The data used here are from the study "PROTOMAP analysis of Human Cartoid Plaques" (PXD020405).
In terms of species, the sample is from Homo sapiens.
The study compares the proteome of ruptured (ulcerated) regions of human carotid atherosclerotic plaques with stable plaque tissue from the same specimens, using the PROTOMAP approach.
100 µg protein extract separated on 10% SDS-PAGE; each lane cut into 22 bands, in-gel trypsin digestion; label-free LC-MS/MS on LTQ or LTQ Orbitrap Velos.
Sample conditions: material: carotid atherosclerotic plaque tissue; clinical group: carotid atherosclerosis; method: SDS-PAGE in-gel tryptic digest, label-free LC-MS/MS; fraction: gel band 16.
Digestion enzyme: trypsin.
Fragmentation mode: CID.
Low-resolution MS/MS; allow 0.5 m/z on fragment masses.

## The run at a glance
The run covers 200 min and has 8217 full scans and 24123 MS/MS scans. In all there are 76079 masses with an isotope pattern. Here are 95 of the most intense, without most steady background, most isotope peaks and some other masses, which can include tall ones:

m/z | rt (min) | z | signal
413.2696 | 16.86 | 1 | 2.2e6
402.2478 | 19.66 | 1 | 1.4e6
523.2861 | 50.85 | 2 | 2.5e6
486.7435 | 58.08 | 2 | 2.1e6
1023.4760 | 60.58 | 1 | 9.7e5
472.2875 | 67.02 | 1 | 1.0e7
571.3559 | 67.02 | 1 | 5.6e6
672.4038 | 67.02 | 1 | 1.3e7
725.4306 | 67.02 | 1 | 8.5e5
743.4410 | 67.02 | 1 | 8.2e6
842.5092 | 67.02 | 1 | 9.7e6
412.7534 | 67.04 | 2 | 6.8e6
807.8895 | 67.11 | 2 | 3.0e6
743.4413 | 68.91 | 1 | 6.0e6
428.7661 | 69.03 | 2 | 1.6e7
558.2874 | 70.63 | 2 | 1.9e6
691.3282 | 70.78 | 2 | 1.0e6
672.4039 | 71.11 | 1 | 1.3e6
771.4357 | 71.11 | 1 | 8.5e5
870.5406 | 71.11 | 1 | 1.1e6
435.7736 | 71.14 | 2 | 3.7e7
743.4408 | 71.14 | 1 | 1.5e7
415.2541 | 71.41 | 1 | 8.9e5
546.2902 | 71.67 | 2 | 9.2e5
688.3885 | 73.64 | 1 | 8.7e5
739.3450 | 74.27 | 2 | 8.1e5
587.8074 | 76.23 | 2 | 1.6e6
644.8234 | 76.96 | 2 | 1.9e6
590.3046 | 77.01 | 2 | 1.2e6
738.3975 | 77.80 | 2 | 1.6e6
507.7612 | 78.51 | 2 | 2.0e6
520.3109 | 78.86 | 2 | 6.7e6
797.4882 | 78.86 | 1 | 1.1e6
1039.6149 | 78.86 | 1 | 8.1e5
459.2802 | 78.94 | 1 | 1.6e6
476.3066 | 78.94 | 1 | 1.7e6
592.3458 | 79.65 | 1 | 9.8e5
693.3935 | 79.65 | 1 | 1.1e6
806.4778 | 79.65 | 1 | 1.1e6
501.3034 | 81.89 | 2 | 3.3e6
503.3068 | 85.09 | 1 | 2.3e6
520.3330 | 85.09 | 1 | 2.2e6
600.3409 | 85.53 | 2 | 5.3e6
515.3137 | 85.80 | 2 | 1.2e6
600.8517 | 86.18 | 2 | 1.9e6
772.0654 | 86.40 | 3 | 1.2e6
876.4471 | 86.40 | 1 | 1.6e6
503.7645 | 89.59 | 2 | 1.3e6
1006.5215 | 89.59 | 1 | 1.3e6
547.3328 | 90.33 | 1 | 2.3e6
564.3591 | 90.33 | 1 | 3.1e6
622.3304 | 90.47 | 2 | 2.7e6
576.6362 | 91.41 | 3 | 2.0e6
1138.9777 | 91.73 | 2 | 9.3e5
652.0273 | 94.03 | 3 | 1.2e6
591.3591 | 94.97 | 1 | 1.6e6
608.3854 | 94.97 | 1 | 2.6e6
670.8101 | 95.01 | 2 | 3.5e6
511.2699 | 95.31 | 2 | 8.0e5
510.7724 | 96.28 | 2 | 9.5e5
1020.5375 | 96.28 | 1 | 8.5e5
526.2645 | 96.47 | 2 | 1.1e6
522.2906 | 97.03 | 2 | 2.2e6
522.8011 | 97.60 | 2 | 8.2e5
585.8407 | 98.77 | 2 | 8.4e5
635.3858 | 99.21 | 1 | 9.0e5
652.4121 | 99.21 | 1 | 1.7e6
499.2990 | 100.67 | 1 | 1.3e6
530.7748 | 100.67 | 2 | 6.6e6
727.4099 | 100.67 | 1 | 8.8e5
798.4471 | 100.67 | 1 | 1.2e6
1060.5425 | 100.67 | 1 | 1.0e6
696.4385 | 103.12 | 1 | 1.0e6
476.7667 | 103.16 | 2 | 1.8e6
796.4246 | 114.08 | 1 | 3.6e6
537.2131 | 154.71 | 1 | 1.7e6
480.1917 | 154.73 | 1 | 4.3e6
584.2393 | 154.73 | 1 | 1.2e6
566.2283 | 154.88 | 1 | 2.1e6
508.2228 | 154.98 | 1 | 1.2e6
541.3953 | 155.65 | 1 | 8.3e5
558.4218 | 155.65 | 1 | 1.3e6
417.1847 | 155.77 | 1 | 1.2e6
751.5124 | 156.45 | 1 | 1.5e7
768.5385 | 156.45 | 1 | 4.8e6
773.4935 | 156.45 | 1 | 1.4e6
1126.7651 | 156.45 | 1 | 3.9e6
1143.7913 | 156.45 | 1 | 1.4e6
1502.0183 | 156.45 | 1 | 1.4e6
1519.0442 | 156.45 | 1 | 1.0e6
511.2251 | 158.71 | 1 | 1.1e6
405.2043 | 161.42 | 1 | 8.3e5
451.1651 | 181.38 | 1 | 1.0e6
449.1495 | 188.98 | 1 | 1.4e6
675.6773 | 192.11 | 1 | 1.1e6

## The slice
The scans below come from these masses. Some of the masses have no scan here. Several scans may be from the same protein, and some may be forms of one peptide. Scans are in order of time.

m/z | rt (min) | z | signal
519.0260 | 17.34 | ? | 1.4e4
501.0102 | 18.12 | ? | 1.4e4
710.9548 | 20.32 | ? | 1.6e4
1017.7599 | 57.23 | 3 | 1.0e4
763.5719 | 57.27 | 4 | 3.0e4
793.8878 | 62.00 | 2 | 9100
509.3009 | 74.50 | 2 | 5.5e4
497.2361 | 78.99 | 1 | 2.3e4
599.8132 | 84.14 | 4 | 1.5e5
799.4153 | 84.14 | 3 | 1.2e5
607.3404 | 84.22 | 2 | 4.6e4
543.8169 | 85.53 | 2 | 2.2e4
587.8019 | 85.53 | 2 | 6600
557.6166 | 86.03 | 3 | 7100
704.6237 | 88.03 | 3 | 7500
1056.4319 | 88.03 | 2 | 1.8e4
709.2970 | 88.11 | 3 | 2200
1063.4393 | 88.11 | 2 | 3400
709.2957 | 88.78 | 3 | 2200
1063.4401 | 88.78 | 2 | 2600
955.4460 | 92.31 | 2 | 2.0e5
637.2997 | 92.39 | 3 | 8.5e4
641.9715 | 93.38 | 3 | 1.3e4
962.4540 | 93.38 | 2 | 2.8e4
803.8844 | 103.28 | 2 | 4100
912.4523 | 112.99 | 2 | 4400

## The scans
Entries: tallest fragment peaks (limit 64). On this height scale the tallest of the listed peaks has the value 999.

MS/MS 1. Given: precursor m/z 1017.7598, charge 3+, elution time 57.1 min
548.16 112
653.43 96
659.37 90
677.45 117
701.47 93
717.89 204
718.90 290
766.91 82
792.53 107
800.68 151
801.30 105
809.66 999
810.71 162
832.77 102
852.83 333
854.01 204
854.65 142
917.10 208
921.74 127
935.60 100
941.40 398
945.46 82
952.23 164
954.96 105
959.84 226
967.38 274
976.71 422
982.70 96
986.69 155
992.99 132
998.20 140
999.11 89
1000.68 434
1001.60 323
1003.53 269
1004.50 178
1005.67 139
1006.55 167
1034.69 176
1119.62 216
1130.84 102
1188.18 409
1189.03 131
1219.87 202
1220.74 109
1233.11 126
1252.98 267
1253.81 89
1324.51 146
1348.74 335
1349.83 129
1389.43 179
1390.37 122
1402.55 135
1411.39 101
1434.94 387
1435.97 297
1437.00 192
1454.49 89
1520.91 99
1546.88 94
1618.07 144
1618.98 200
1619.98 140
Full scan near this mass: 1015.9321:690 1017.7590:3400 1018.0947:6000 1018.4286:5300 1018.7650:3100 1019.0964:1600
Proposed peptides:
- TEC[+71.0371]EGKREDEGEPGDEGQLEDEGSQEK (0.65)
Source protein: Transcription elongation factor A protein-like 3 (TCEAL3, Q969E4), if the peptide is right
Peak identities:
  677.45 y6
  792.53 y7
  1034.69 y9
  1219.87 y11
  1348.74 y12
  1520.91 y14
  809.66 y15++
  967.38 y18++
  1411.39 y25++
  941.40 y25+++
  1119.62 b9
  653.43 b11++
  1434.94 b12
  717.89 b12++
  852.83 b15++
  917.10 b16++
  945.46 b17++
  1130.84 b20++
  1188.18 b21++
  1252.98 b22++
  854.65 b23+++
  659.37 y6-H2O
  701.47 b6-H2O
  1000.68 b18-H2O++
  1324.51 y24++ or b24++
  1220.74 y11 isotope
  1349.83 y12 isotope
  1435.97 b12 isotope

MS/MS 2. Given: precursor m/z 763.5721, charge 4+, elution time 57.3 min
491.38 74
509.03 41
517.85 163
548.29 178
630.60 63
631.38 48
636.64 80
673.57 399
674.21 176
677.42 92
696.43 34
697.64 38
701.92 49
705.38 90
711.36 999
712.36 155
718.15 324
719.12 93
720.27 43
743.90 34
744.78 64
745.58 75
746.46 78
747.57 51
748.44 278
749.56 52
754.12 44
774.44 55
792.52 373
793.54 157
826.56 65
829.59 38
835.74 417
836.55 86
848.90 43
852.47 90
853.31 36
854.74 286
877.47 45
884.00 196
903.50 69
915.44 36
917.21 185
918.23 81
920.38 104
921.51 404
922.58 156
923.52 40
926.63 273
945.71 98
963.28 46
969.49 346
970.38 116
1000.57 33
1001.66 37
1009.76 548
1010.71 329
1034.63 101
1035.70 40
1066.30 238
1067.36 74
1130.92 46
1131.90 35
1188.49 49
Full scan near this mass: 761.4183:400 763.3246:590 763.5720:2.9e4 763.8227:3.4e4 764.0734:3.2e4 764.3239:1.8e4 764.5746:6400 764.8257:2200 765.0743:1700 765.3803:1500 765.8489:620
Proposed peptides: no reliable match

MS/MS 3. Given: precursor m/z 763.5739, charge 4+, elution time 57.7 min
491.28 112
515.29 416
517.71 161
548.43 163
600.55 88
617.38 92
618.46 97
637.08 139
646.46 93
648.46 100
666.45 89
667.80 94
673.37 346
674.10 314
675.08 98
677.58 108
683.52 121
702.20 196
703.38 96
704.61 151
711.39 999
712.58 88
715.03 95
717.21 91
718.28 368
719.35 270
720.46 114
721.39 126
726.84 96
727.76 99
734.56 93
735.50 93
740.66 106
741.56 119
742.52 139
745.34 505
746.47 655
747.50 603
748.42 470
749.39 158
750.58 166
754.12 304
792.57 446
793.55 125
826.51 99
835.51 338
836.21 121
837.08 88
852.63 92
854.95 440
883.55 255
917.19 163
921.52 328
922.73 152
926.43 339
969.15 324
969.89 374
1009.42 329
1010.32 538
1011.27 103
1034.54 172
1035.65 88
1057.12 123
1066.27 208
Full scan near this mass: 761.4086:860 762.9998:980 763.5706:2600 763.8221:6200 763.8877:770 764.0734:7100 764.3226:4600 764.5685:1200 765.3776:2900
Proposed peptides:
- TEC[+57.0215]EGKR[+14.0157]EDEGEPGDEGQLEDEGSQEK (0.15)
- TEC[+57.0215]EGKREDEGE[+14.0157]PGDEGQLEDEGSQEK (0.15)
- TEC[+57.0215]E[+14.0157]GKREDEGEPGDEGQLEDEGSQEK (0.10)
- TE[+14.0157]C[+57.0215]EGKREDEGEPGDEGQLEDEGSQEK (0.10)
The fragments leave the site open.
Source protein: Transcription elongation factor A protein-like 3 (TCEAL3, Q969E4), if the peptide is right
Peak identities (top candidate):
  491.28 y4
  548.43 y5
  792.57 y7
  921.52 y8
  1034.54 y9
  852.63 b15++
  917.19 b16++
  1009.42 b18++
  1066.27 b19++
  711.39 b19+++
  926.43 b25+++
  793.55 y7 isotope
  1035.65 y9 isotope

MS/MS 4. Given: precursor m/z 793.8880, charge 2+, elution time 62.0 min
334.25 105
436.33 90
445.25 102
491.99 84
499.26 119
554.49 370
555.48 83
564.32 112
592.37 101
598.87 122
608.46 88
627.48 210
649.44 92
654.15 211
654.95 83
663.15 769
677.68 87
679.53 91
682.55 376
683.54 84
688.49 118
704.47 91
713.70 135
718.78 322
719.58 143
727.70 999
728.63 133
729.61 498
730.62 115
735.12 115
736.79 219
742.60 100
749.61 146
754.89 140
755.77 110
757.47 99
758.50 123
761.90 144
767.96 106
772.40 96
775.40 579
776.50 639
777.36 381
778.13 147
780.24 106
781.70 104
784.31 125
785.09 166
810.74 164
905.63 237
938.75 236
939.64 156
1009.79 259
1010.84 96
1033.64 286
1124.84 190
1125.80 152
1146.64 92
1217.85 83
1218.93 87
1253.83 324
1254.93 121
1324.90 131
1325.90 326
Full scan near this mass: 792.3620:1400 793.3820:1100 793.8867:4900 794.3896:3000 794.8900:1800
Proposed peptides:
- KIQALQQQADEAED (0.99)
Source protein: Tropomyosin alpha-4 chain (TPM4, P67936)
Peak identities:
  334.25 y3
  649.44 y6
  905.63 y8
  1033.64 y9
  1146.64 y10
  1217.85 y11
  554.49 b5
  682.55 b6
  810.74 b7
  938.75 b8
  1009.79 b9
  1124.84 b10
  1253.83 b11
  1324.90 b12
  663.15 b12++
  727.70 b13++
  445.25 y4-H2O
  785.09 parent-H2O++
  555.48 b5 isotope
  683.54 b6 isotope
  939.64 b8 isotope
  1010.84 b9 isotope
  1125.80 b10 isotope
  1254.93 b11 isotope

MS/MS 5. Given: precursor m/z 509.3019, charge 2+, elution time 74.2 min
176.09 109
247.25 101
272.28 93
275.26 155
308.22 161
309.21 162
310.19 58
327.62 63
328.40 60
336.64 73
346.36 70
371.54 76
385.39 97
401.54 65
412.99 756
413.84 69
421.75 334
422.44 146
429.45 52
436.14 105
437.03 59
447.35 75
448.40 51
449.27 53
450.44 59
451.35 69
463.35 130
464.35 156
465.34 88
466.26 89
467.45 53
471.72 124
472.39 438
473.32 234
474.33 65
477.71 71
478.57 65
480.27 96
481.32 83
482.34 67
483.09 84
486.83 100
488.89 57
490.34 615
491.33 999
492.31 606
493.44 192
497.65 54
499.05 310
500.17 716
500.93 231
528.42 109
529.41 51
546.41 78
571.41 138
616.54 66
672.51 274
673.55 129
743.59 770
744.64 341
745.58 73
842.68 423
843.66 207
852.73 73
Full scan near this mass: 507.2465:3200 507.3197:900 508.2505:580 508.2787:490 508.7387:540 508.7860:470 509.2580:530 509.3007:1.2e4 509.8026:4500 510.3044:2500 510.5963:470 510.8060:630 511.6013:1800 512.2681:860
Proposed peptides: no reliable match

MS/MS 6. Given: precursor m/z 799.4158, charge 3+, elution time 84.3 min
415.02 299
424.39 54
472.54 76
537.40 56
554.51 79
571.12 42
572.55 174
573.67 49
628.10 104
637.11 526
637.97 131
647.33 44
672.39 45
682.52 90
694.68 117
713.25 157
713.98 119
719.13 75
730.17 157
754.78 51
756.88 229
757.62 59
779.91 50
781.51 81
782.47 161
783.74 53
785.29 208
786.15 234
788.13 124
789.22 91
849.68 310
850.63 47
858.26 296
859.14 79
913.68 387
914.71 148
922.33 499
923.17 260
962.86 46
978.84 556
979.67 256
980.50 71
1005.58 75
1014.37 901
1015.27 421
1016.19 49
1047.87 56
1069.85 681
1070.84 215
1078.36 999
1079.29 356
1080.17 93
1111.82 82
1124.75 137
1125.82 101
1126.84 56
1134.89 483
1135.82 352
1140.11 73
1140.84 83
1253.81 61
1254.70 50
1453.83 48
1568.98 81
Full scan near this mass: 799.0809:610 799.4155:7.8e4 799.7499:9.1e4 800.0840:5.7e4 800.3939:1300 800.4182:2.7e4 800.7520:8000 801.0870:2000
Against scan 4, the neutral mass is about 809.46 Da heavier. Recurring here: that scan's b5, b6, b10 and b11.
Proposed peptides:
- KIQALQQQADEAEDRAQGLQR (0.99)
Source protein: Tropomyosin alpha-4 chain (TPM4, P67936)
Peak identities:
  672.39 y6
  415.02 y7++
  472.54 y8++
  637.11 y11++
  694.68 y12++
  730.17 y13++
  858.26 y15++
  922.33 y16++
  978.84 y17++
  1014.37 y18++
  1078.36 y19++
  1134.89 y20++
  756.88 y20+++
  554.51 b5
  682.52 b6
  1124.75 b10
  1253.81 b11
  1453.83 b13
  962.86 b17++
  1047.87 b19++
  1111.82 b20++
  424.39 b4-NH3
  782.47 a7
  572.55 y10++ or y15+++
  1125.82 b10 isotope
  1254.70 b11 isotope

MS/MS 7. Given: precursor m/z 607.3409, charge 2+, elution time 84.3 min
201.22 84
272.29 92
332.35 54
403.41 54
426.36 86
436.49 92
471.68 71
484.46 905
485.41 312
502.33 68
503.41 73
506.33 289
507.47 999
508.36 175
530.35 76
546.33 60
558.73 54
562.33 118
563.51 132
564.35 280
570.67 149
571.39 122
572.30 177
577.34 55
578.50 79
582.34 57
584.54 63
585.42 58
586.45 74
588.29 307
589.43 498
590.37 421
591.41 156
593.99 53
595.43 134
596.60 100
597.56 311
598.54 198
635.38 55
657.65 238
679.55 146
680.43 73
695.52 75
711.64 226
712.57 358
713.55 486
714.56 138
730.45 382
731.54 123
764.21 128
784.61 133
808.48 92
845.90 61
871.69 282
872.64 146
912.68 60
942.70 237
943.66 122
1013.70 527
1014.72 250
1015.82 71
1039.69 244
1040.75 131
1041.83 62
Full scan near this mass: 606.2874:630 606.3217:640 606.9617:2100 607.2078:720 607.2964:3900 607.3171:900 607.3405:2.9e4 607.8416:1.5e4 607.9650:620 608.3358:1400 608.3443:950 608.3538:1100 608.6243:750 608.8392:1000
Proposed peptides:
- TVAAC[+57.0215]NLPIVR (0.99)
Source protein: Protein AMBP (AMBP, P02760)
Peak identities:
  484.46 y4
  597.56 y5
  711.64 y6
  871.69 y7
  436.49 y7++
  942.70 y8
  1013.70 y9
  507.47 y9++
  201.22 b2
  272.29 b3
  503.41 b5
  730.45 b7
  1039.69 b10
  712.57 b7-H2O
  912.68 a9
  485.41 y4 isotope
  731.54 b7 isotope
  872.64 y7 isotope
  943.66 y8 isotope
  1014.72 y9 isotope
  1040.75 b10 isotope

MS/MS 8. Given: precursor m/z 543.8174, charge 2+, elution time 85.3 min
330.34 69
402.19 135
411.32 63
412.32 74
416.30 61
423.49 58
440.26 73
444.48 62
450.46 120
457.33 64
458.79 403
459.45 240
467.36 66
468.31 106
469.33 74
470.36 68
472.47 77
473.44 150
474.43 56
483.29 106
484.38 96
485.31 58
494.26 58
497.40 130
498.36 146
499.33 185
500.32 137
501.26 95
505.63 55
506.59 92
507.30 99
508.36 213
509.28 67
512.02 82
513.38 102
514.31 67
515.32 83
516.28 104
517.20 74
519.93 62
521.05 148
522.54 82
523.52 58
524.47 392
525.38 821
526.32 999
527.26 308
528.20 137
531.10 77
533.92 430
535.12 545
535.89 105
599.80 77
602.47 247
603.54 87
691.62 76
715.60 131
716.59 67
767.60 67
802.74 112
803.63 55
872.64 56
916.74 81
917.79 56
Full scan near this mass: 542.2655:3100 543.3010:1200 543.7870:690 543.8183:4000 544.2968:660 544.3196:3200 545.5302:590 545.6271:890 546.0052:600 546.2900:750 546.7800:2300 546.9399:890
Proposed peptides:
- GLNSLEAVKR (0.99)
Source protein: Tropomyosin alpha-4 chain (TPM4, P67936)
Peak identities:
  473.44 y4
  602.47 y5
  715.60 y6
  802.74 y7
  916.74 y8
  458.79 y8++
  467.36 b5-H2O
  468.31 b5-NH3
  767.60 b8-NH3
  402.19 y3 or y7++
  535.12 parent-H2O++
  474.43 y4 isotope
  603.54 y5 isotope
  716.59 y6 isotope
  803.63 y7 isotope
  917.79 y8 isotope

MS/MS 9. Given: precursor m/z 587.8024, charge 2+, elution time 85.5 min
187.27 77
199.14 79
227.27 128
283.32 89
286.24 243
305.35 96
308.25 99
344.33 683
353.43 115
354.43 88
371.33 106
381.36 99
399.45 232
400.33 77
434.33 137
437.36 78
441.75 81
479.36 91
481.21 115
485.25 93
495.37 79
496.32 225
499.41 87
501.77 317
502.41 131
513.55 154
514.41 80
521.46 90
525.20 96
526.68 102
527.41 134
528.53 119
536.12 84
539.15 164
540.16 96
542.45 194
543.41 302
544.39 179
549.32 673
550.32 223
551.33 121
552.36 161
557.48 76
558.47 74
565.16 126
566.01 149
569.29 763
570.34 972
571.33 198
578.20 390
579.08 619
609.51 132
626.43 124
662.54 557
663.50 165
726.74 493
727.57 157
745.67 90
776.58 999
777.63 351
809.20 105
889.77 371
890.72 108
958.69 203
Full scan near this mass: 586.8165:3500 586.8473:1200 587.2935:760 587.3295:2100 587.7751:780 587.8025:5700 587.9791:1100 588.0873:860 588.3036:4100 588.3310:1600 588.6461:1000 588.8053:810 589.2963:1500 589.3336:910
Proposed peptides:
- GDLLNIDDTAK (0.99)
Source protein: Sorbin and SH3 domain-containing protein 1 (SORBS1, Q9BX66)
Peak identities:
  434.33 y4
  549.32 y5
  662.54 y6
  776.58 y7
  889.77 y8
  501.77 y9++
  286.24 b3
  399.45 b4
  513.55 b5
  626.43 b6
  381.36 b4-H2O
  495.37 b5-H2O
  496.32 b5-NH3
  609.51 b6-NH3
  371.33 a4
  579.08 parent-H2O++
  400.33 b4 isotope
  550.32 y5 isotope
  663.50 y6 isotope
  777.63 y7 isotope
  890.72 y8 isotope

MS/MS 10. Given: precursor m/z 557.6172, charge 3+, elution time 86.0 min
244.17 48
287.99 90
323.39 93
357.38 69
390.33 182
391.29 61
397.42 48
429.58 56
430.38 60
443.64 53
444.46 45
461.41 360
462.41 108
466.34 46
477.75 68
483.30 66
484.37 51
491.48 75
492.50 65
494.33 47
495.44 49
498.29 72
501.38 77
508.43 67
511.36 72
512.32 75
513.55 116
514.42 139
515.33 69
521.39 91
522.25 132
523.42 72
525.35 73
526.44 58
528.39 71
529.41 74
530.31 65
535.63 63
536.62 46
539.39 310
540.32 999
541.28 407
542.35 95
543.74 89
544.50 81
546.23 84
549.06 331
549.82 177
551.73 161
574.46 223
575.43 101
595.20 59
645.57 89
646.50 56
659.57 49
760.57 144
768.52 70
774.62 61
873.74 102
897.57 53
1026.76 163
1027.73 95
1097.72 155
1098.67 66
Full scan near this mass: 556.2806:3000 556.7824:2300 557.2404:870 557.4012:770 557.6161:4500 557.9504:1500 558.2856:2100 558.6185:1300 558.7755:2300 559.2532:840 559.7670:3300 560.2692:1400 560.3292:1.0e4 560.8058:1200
Proposed peptides:
- [-17.0265]-QELEREEEALASKR (0.99)
Source protein: Smoothelin (SMTN, P53814)
Peak identities:
  390.33 y3
  461.41 y4
  574.46 y5
  287.99 y5++
  645.57 y6
  323.39 y6++
  774.62 y7
  659.57 y11++
  483.30 b4
  768.52 b6
  897.57 b7
  1097.72 b9
  549.06 b9++
  466.34 b4-NH3
  540.32 b9-H2O++
  551.73 parent-H2O+++
  391.29 y3 isotope
  462.41 y4 isotope
  575.43 y5 isotope
  1098.67 b9 isotope

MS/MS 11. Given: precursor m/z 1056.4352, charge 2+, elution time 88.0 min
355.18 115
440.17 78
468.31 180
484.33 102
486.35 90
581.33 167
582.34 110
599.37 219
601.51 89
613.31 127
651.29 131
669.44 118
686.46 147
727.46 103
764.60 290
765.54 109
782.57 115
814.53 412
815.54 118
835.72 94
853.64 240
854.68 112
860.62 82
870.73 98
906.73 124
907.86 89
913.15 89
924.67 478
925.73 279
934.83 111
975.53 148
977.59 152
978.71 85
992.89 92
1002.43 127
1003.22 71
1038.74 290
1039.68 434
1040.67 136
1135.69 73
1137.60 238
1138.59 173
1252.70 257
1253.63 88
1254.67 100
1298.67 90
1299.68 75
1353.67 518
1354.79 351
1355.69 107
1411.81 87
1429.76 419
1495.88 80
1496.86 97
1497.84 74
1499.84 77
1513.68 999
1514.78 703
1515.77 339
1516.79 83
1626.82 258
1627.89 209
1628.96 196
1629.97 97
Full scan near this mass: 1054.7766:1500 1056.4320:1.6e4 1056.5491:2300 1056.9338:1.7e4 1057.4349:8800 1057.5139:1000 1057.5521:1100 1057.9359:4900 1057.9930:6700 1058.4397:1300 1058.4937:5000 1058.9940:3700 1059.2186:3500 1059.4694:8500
Proposed peptides:
- EDQLLC[+57.0215]TDC[+57.0215]YSNEYSSK (0.99)
Source protein: Four and a half LIM domains protein 2 (FHL2, Q14192)
Peak identities:
  484.33 y4
  613.31 y5
  727.46 y6
  814.53 y7
  977.59 y8
  1137.60 y9
  1252.70 y10
  1353.67 y11
  1513.68 y12
  1626.82 y13
  870.73 y14++
  934.83 y15++
  486.35 b4
  599.37 b5
  860.62 b7
  975.53 b8
  1135.69 b9
  1298.67 b10
  1499.84 b12
  355.18 b3-H2O
  468.31 b4-H2O
  815.54 y7 isotope
  978.71 y8 isotope
  1138.59 y9 isotope
  1253.63 y10 isotope
  1299.68 b10 isotope
  1354.79 y11 isotope
  1514.78 y12 isotope
  1627.89 y13 isotope

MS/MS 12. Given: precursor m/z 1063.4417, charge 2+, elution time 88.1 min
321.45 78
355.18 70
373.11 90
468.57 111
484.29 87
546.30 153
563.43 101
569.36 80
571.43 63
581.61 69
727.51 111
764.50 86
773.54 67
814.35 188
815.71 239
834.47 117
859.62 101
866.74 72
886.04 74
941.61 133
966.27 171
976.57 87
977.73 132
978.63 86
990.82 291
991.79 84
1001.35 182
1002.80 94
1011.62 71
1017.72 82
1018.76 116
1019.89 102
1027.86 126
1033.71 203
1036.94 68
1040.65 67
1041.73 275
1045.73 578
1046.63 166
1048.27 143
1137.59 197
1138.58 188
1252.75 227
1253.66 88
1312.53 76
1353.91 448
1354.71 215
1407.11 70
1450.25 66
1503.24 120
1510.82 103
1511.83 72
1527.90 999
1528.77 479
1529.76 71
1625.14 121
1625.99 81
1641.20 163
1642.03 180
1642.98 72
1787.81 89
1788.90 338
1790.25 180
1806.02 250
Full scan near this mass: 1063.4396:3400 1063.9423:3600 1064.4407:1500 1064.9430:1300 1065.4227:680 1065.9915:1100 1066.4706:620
Relative to scan 11, this peptide measures about 14.01 Da heavier. Shared peaks include that scan's y4, y6, y8, y9, y10 and y11. Shifted by that mass, divided by the ion's charge: that scan's y12 to 1527.90, y15++ to 941.61.
Proposed peptides:
- EDQLLC[+71.0371]TDC[+57.0215]YSNEYSSK (0.90)
Source protein: Four and a half LIM domains protein 2 (FHL2, Q14192)
Peak identities:
  321.45 y3
  484.29 y4
  727.51 y6
  977.73 y8
  1137.59 y9
  569.36 y9++
  1252.75 y10
  1353.91 y11
  1527.90 y12
  764.50 y12++
  941.61 y15++
  773.54 b6
  1806.02 b14
  1510.82 y12-NH3
  355.18 b3-H2O
  468.57 b4-H2O
  581.61 b5-H2O
  1787.81 b14-H2O
  1788.90 b14-NH3
  571.43 a5
  978.63 y8 isotope
  1253.66 y10 isotope
  1511.83 y12-NH3 isotope
  1528.77 y12 isotope

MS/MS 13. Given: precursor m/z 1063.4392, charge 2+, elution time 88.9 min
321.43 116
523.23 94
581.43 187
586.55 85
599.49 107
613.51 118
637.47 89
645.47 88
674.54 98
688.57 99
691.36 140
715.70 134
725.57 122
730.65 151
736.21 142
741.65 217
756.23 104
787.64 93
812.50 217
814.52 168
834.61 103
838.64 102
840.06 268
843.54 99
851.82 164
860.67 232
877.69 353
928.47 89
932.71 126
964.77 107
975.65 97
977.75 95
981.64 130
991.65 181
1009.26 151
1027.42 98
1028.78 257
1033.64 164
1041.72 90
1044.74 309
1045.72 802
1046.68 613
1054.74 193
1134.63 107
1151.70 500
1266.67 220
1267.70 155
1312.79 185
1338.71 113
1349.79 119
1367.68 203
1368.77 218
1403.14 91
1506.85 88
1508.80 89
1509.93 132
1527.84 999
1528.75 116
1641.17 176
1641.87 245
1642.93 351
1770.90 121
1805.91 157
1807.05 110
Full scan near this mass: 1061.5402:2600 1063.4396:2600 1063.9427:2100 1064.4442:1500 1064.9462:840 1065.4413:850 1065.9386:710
The same precursor as scan 12. A modification may sit on another residue here, which would move the fragments between the two sites. The peaks in common include that scan's b14, y3, y8 and y12.
Proposed peptides:
- EDQLLC[+57.0215]TDC[+71.0371]YSNEYSSK (0.90)
Source protein: Four and a half LIM domains protein 2 (FHL2, Q14192)
Peak identities:
  321.43 y3
  613.51 y5
  814.52 y7
  977.75 y8
  1151.70 y9
  1266.67 y10
  1367.68 y11
  1527.84 y12
  877.69 y14++
  599.49 b5
  860.67 b7
  975.65 b8
  1312.79 b10
  1642.93 b13
  1805.91 b14
  1134.63 y9-NH3
  1349.79 y11-H2O
  581.43 b5-H2O
  741.65 b6-H2O
  843.54 b7-NH3
  1054.74 parent-H2O++
  1267.70 y10 isotope
  1368.77 y11 isotope
  1528.75 y12 isotope
  1807.05 b14 isotope

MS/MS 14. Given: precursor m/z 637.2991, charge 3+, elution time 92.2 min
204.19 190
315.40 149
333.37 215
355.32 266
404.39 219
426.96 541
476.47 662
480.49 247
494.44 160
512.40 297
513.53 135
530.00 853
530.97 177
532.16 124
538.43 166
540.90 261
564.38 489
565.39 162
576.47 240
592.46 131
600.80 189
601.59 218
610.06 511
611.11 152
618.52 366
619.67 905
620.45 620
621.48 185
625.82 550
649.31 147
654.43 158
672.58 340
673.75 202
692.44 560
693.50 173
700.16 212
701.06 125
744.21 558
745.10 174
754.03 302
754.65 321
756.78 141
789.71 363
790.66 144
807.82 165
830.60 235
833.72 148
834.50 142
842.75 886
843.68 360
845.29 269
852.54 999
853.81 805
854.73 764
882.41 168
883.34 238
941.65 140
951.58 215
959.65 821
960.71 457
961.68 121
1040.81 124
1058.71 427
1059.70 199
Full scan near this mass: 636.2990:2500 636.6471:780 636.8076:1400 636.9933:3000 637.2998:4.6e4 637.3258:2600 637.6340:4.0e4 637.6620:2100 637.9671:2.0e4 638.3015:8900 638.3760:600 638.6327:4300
Proposed peptides:
- LLATLC[+57.0215]SAEVC[+57.0215]QC[+57.0215]AEGK (0.99)
Source protein: Complement C4-A (C4A, P0C0L4) (or a close relative)
Peak identities:
  204.19 y2
  333.37 y3
  404.39 y4
  564.38 y5
  692.44 y6
  852.54 y7
  426.96 y7++
  951.58 y8
  476.47 y8++
  540.90 y9++
  576.47 y10++
  619.67 y11++
  700.16 y12++
  756.78 y13++
  842.75 y15++
  512.40 b5
  672.58 b6
  830.60 b8
  959.65 b9
  480.49 b9++
  1058.71 b10
  530.00 b10++
  610.06 b11++
  754.03 b13++
  789.71 b14++
  494.44 b5-H2O
  654.43 b6-H2O
  941.65 b9-H2O
  513.53 b5 isotope
  565.39 y5 isotope
  693.50 y6 isotope
  960.71 b9 isotope
  1059.70 b10 isotope

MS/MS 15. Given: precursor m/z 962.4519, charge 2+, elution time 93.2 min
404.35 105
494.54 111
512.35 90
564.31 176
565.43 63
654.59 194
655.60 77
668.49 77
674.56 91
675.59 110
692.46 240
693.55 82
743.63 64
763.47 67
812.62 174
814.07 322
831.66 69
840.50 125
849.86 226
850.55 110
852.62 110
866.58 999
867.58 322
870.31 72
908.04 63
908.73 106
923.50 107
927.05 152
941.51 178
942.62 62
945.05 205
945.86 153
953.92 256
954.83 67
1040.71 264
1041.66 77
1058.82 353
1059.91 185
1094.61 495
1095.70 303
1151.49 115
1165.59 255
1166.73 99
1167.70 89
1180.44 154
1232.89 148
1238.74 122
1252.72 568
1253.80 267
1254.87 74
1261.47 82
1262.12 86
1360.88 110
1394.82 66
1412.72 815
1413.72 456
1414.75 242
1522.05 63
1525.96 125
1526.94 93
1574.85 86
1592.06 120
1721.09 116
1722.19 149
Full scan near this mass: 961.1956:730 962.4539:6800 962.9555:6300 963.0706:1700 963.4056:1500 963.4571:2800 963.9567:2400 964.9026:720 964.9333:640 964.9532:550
Relative to scan 14, the neutral mass is about 14.01 Da heavier. Recurring here: that scan's b5, b10, y4, y5 and y6. Shifted by that mass, divided by the ion's charge: scan 14's y7 to 866.58, y13++ to 763.47.
Proposed peptides:
- LLATLC[+57.0215]SAEVC[+71.0371]QC[+57.0215]AEGK (0.90)
Source protein: Complement C4-A (C4A, P0C0L4) (or a close relative)
Peak identities:
  404.35 y4
  564.31 y5
  692.46 y6
  866.58 y7
  1094.61 y9
  1165.59 y10
  1252.72 y11
  1412.72 y12
  1525.96 y13
  763.47 y13++
  814.07 y14++
  512.35 b5
  1058.82 b10
  1232.89 b11
  1360.88 b12
  1592.06 b14
  1721.09 b15
  674.56 y6-H2O
  1394.82 y12-H2O
  494.54 b5-H2O
  654.59 b6-H2O
  812.62 b8-H2O
  941.51 b9-H2O
  1040.71 b10-H2O
  1574.85 b14-NH3
  953.92 parent-H2O++
  565.43 y5 isotope
  655.60 b6-H2O isotope
  693.55 y6 isotope
  867.58 y7 isotope
  942.62 b9-H2O isotope
  1041.66 b10-H2O isotope
  1059.91 b10 isotope
  1095.70 y9 isotope
  1166.73 y10 isotope
  1253.80 y11 isotope
  1413.72 y12 isotope
  1526.94 y13 isotope
  1722.19 b15 isotope

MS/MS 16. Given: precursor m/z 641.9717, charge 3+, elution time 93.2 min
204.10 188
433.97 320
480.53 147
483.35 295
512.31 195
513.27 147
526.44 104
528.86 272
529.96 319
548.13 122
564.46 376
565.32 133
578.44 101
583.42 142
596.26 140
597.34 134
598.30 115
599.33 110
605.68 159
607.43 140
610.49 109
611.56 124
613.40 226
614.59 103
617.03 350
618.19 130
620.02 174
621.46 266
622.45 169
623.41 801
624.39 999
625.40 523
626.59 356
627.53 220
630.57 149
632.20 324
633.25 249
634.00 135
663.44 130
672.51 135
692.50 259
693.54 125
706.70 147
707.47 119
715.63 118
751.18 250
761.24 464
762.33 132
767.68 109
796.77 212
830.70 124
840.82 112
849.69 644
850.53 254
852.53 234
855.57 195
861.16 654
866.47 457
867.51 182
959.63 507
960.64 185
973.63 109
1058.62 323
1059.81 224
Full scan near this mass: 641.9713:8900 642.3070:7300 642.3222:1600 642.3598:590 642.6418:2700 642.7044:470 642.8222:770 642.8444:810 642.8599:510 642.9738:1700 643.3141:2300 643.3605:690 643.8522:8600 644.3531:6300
Same neutral mass as scan 15, in a different charge state and at about the same time. Recurring here: that scan's b5, b10, y5, y6 and y7.
Proposed peptides:
- LLATLC[+57.0215]SAEVC[+71.0371]QC[+57.0215]AEGK (0.90)
Source protein: Complement C4-A (C4A, P0C0L4) (or a close relative)
Peak identities:
  204.10 y2
  564.46 y5
  692.50 y6
  866.47 y7
  433.97 y7++
  483.35 y8++
  548.13 y9++
  583.42 y10++
  849.69 y15++
  512.31 b5
  672.51 b6
  830.70 b8
  959.63 b9
  480.53 b9++
  1058.62 b10
  529.96 b10++
  617.03 b11++
  761.24 b13++
  796.77 b14++
  861.16 b15++
  565.32 y5 isotope
  693.54 y6 isotope
  867.51 y7 isotope
  960.64 b9 isotope
  1059.81 b10 isotope

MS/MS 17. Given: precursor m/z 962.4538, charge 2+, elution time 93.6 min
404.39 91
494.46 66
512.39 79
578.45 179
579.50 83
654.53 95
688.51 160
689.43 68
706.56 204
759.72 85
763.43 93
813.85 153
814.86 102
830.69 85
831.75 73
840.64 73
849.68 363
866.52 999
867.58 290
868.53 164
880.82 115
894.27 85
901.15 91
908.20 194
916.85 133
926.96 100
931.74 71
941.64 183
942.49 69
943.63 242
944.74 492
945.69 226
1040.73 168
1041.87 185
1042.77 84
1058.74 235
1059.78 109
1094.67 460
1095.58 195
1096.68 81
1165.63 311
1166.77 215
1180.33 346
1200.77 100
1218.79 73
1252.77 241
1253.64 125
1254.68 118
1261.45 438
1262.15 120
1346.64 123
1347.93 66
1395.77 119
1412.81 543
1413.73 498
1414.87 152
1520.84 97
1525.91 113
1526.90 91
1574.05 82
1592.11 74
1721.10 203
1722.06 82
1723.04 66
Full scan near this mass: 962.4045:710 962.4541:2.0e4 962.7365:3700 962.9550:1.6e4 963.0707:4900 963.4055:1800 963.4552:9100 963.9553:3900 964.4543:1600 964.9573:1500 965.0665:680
The same neutral mass as scan 16, at another charge and at about the same time. A modification may sit on another residue here, which would move the fragments between the two sites. The peaks in common include scan 16's b5, b8, b10, y7 and y15++.
Proposed peptides:
- LLATLC[+57.0215]SAEVC[+57.0215]QC[+71.0371]AEGK (0.90)
Source protein: Complement C4-A (C4A, P0C0L4) (or a close relative)
Peak identities:
  404.39 y4
  578.45 y5
  706.56 y6
  866.52 y7
  1094.67 y9
  1165.63 y10
  1252.77 y11
  1412.81 y12
  1525.91 y13
  763.43 y13++
  849.68 y15++
  512.39 b5
  759.72 b7
  830.69 b8
  1058.74 b10
  1218.79 b11
  1520.84 b13
  1592.11 b14
  1721.10 b15
  688.51 y6-H2O
  1395.77 y12-NH3
  840.64 y15-H2O++
  494.46 b5-H2O
  654.53 b6-H2O
  941.64 b9-H2O
  1040.73 b10-H2O
  1200.77 b11-H2O
  931.74 a9
  579.50 y5 isotope
  867.58 y7 isotope
  942.49 b9-H2O isotope
  1059.78 b10 isotope
  1095.58 y9 isotope
  1166.77 y10 isotope
  1253.64 y11 isotope
  1413.73 y12 isotope
  1526.90 y13 isotope
  1722.06 b15 isotope

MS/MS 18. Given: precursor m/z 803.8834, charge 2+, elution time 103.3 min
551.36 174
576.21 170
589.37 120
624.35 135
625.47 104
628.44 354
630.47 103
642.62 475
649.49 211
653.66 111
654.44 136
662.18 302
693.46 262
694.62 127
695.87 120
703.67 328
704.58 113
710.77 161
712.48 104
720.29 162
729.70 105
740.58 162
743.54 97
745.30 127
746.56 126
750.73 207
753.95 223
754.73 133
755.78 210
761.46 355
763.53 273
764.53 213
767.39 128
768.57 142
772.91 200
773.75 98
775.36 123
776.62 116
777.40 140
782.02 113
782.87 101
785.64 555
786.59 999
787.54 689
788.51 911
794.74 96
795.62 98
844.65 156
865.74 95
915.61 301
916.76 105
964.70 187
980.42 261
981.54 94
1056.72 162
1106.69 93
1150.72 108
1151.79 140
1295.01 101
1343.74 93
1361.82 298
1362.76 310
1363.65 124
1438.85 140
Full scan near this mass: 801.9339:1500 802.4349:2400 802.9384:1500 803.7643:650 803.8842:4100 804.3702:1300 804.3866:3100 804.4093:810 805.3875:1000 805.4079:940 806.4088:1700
Proposed peptides:
- PASGGSGEVDELFDVK (0.55)
Source protein: Coatomer subunit epsilon (COPE, O14579), if the peptide is right
Peak identities:
  750.73 y6
  865.74 y7
  964.70 y8
  1150.72 y10
  576.21 y10++
  1438.85 y14
  720.29 y14++
  755.78 y15++
  1361.82 b14
  1343.74 b14-H2O
  1362.76 b14 isotope

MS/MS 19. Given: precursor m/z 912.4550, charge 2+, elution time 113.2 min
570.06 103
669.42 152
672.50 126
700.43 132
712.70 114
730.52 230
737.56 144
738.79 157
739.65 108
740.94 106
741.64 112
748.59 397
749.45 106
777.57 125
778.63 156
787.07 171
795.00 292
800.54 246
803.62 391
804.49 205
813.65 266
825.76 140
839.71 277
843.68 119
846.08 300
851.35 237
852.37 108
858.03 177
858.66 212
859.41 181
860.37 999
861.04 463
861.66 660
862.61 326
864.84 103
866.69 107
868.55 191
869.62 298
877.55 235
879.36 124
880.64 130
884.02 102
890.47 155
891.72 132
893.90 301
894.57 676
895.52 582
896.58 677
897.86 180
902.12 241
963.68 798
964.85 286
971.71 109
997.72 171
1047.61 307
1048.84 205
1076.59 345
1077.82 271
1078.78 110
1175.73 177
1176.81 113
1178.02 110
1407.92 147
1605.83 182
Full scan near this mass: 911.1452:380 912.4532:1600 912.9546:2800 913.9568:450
Proposed peptides:
- M[+15.9949]TVSTLVLGEGATEAEIS (0.80)
Source protein: Protein AMBP (AMBP, P02760), if the peptide is right
Peak identities:
  777.57 y8
  963.68 y10
  1076.59 y11
  748.59 b7
  861.66 b8
  1047.61 b10
  1605.83 b16
  730.52 b7-H2O
  843.68 b8-H2O
  1175.73 y12 or b12
  749.45 b7 isotope
  862.61 b8 isotope
  964.85 y10 isotope

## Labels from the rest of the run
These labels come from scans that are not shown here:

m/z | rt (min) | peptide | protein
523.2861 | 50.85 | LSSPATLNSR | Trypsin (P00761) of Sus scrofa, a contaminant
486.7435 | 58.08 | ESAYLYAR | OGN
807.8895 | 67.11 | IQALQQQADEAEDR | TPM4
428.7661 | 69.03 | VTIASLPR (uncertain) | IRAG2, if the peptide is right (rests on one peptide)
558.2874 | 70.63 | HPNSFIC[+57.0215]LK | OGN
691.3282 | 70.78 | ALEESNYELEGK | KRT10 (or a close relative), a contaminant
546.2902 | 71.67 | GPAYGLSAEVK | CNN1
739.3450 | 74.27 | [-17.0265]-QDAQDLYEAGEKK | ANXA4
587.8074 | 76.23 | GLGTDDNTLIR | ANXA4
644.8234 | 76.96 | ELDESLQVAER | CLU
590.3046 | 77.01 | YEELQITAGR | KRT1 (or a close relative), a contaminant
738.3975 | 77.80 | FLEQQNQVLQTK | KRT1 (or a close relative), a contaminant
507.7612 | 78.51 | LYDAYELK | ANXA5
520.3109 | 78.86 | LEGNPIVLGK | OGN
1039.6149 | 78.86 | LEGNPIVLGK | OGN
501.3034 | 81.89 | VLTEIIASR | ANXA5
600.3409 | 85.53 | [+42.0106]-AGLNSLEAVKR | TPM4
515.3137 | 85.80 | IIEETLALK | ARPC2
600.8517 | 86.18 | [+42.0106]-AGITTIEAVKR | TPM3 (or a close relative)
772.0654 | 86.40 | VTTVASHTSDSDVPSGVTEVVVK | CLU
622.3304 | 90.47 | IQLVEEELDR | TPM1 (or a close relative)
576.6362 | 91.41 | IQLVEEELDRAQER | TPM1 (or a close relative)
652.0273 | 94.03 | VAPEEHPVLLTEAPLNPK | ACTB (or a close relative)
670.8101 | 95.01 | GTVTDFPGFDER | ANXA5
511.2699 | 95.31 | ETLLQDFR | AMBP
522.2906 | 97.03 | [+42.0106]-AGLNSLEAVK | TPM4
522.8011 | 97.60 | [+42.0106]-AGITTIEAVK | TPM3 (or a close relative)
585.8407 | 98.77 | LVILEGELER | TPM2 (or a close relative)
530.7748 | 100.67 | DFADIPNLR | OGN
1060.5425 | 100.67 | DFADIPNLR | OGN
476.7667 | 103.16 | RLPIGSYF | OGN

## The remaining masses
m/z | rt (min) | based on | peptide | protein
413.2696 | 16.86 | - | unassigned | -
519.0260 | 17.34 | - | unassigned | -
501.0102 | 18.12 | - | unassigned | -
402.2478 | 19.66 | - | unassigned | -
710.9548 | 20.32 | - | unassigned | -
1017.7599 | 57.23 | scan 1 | TEC[+71.0371]EGKREDEGEPGDEGQLEDEGSQEK (uncertain) | TCEAL3, if the peptide is right
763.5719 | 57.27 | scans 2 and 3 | TEC[+57.0215]EGKR[+14.0157]EDEGEPGDEGQLEDEGSQEK (only a guess) | TCEAL3, if the peptide is right
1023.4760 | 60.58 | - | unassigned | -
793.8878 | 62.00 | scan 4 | KIQALQQQADEAED | TPM4
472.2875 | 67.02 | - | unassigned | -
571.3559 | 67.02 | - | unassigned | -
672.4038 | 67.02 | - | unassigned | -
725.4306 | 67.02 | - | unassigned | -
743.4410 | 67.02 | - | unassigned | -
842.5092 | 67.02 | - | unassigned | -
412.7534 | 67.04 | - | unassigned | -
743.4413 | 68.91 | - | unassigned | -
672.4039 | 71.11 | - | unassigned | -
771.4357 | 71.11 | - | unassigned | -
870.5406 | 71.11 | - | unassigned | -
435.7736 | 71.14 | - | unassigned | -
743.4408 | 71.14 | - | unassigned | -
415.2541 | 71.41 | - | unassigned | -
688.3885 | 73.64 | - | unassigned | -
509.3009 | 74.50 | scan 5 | unassigned | -
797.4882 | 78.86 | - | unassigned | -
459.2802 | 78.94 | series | likely a PEG-type polymer or detergent, in a series 44.026 Da apart in neutral mass | -
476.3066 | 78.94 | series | likely a PEG-type polymer or detergent, in a series 44.026 Da apart in neutral mass | -
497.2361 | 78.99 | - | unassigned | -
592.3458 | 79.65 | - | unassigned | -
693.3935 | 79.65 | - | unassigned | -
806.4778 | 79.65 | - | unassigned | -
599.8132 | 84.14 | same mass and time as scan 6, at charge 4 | KIQALQQQADEAEDRAQGLQR | TPM4
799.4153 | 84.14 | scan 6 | KIQALQQQADEAEDRAQGLQR | TPM4
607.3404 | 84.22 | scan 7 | TVAAC[+57.0215]NLPIVR | AMBP
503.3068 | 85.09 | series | likely a PEG-type polymer or detergent, in a series 44.026 Da apart in neutral mass | -
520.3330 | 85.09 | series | likely a PEG-type polymer or detergent, in a series 44.026 Da apart in neutral mass | -
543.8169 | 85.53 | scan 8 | GLNSLEAVKR | TPM4
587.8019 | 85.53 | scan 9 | GDLLNIDDTAK | SORBS1
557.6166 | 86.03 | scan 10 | [-17.0265]-QELEREEEALASKR | SMTN
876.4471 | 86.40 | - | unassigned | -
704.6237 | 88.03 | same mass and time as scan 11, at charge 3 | EDQLLC[+57.0215]TDC[+57.0215]YSNEYSSK | FHL2
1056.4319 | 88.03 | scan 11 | EDQLLC[+57.0215]TDC[+57.0215]YSNEYSSK | FHL2
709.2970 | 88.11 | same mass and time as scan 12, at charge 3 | EDQLLC[+71.0371]TDC[+57.0215]YSNEYSSK | FHL2
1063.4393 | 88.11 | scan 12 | EDQLLC[+71.0371]TDC[+57.0215]YSNEYSSK | FHL2
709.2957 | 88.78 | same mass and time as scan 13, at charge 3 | EDQLLC[+57.0215]TDC[+71.0371]YSNEYSSK | FHL2
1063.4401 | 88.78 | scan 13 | EDQLLC[+57.0215]TDC[+71.0371]YSNEYSSK | FHL2
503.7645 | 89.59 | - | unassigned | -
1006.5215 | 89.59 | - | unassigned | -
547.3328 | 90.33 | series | likely a PEG-type polymer or detergent, in a series 44.026 Da apart in neutral mass | -
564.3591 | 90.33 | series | likely a PEG-type polymer or detergent, in a series 44.026 Da apart in neutral mass | -
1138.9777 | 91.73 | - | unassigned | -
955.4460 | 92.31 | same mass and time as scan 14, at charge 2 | LLATLC[+57.0215]SAEVC[+57.0215]QC[+57.0215]AEGK | C4A (or a close relative)
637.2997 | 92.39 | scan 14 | LLATLC[+57.0215]SAEVC[+57.0215]QC[+57.0215]AEGK | C4A (or a close relative)
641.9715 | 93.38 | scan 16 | LLATLC[+57.0215]SAEVC[+71.0371]QC[+57.0215]AEGK | C4A (or a close relative)
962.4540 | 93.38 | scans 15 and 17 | LLATLC[+57.0215]SAEVC[+71.0371]QC[+57.0215]AEGK | C4A (or a close relative)
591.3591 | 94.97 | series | likely a PEG-type polymer or detergent, in a series 44.026 Da apart in neutral mass | -
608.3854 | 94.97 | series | likely a PEG-type polymer or detergent, in a series 44.026 Da apart in neutral mass | -
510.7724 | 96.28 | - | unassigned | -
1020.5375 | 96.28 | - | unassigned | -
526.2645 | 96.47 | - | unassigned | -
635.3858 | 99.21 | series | likely a PEG-type polymer or detergent, in a series 44.026 Da apart in neutral mass | -
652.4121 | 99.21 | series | likely a PEG-type polymer or detergent, in a series 44.026 Da apart in neutral mass | -
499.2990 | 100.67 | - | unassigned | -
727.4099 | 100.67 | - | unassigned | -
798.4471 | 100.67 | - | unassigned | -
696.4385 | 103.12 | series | likely a PEG-type polymer or detergent, in a series 44.026 Da apart in neutral mass | -
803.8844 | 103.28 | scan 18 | PASGGSGEVDELFDVK (uncertain) | COPE, if the peptide is right
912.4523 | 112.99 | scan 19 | M[+15.9949]TVSTLVLGEGATEAEIS (uncertain) | AMBP, if the peptide is right
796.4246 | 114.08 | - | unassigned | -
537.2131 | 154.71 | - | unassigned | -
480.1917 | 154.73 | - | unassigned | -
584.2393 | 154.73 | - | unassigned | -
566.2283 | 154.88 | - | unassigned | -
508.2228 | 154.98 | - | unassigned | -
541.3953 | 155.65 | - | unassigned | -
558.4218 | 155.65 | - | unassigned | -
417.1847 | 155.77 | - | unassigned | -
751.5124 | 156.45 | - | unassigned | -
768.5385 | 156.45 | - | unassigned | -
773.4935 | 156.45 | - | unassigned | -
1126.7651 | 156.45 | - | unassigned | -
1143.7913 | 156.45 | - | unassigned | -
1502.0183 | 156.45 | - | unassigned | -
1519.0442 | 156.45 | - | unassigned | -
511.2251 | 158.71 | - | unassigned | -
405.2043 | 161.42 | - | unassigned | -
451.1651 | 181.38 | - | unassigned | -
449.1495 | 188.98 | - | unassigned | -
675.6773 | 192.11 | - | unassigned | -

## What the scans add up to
- Scans 4, 6 and 8: 3 peptides of Tropomyosin alpha-4 chain (TPM4, P67936). These scans cover residues 3-33 of its 248 residues.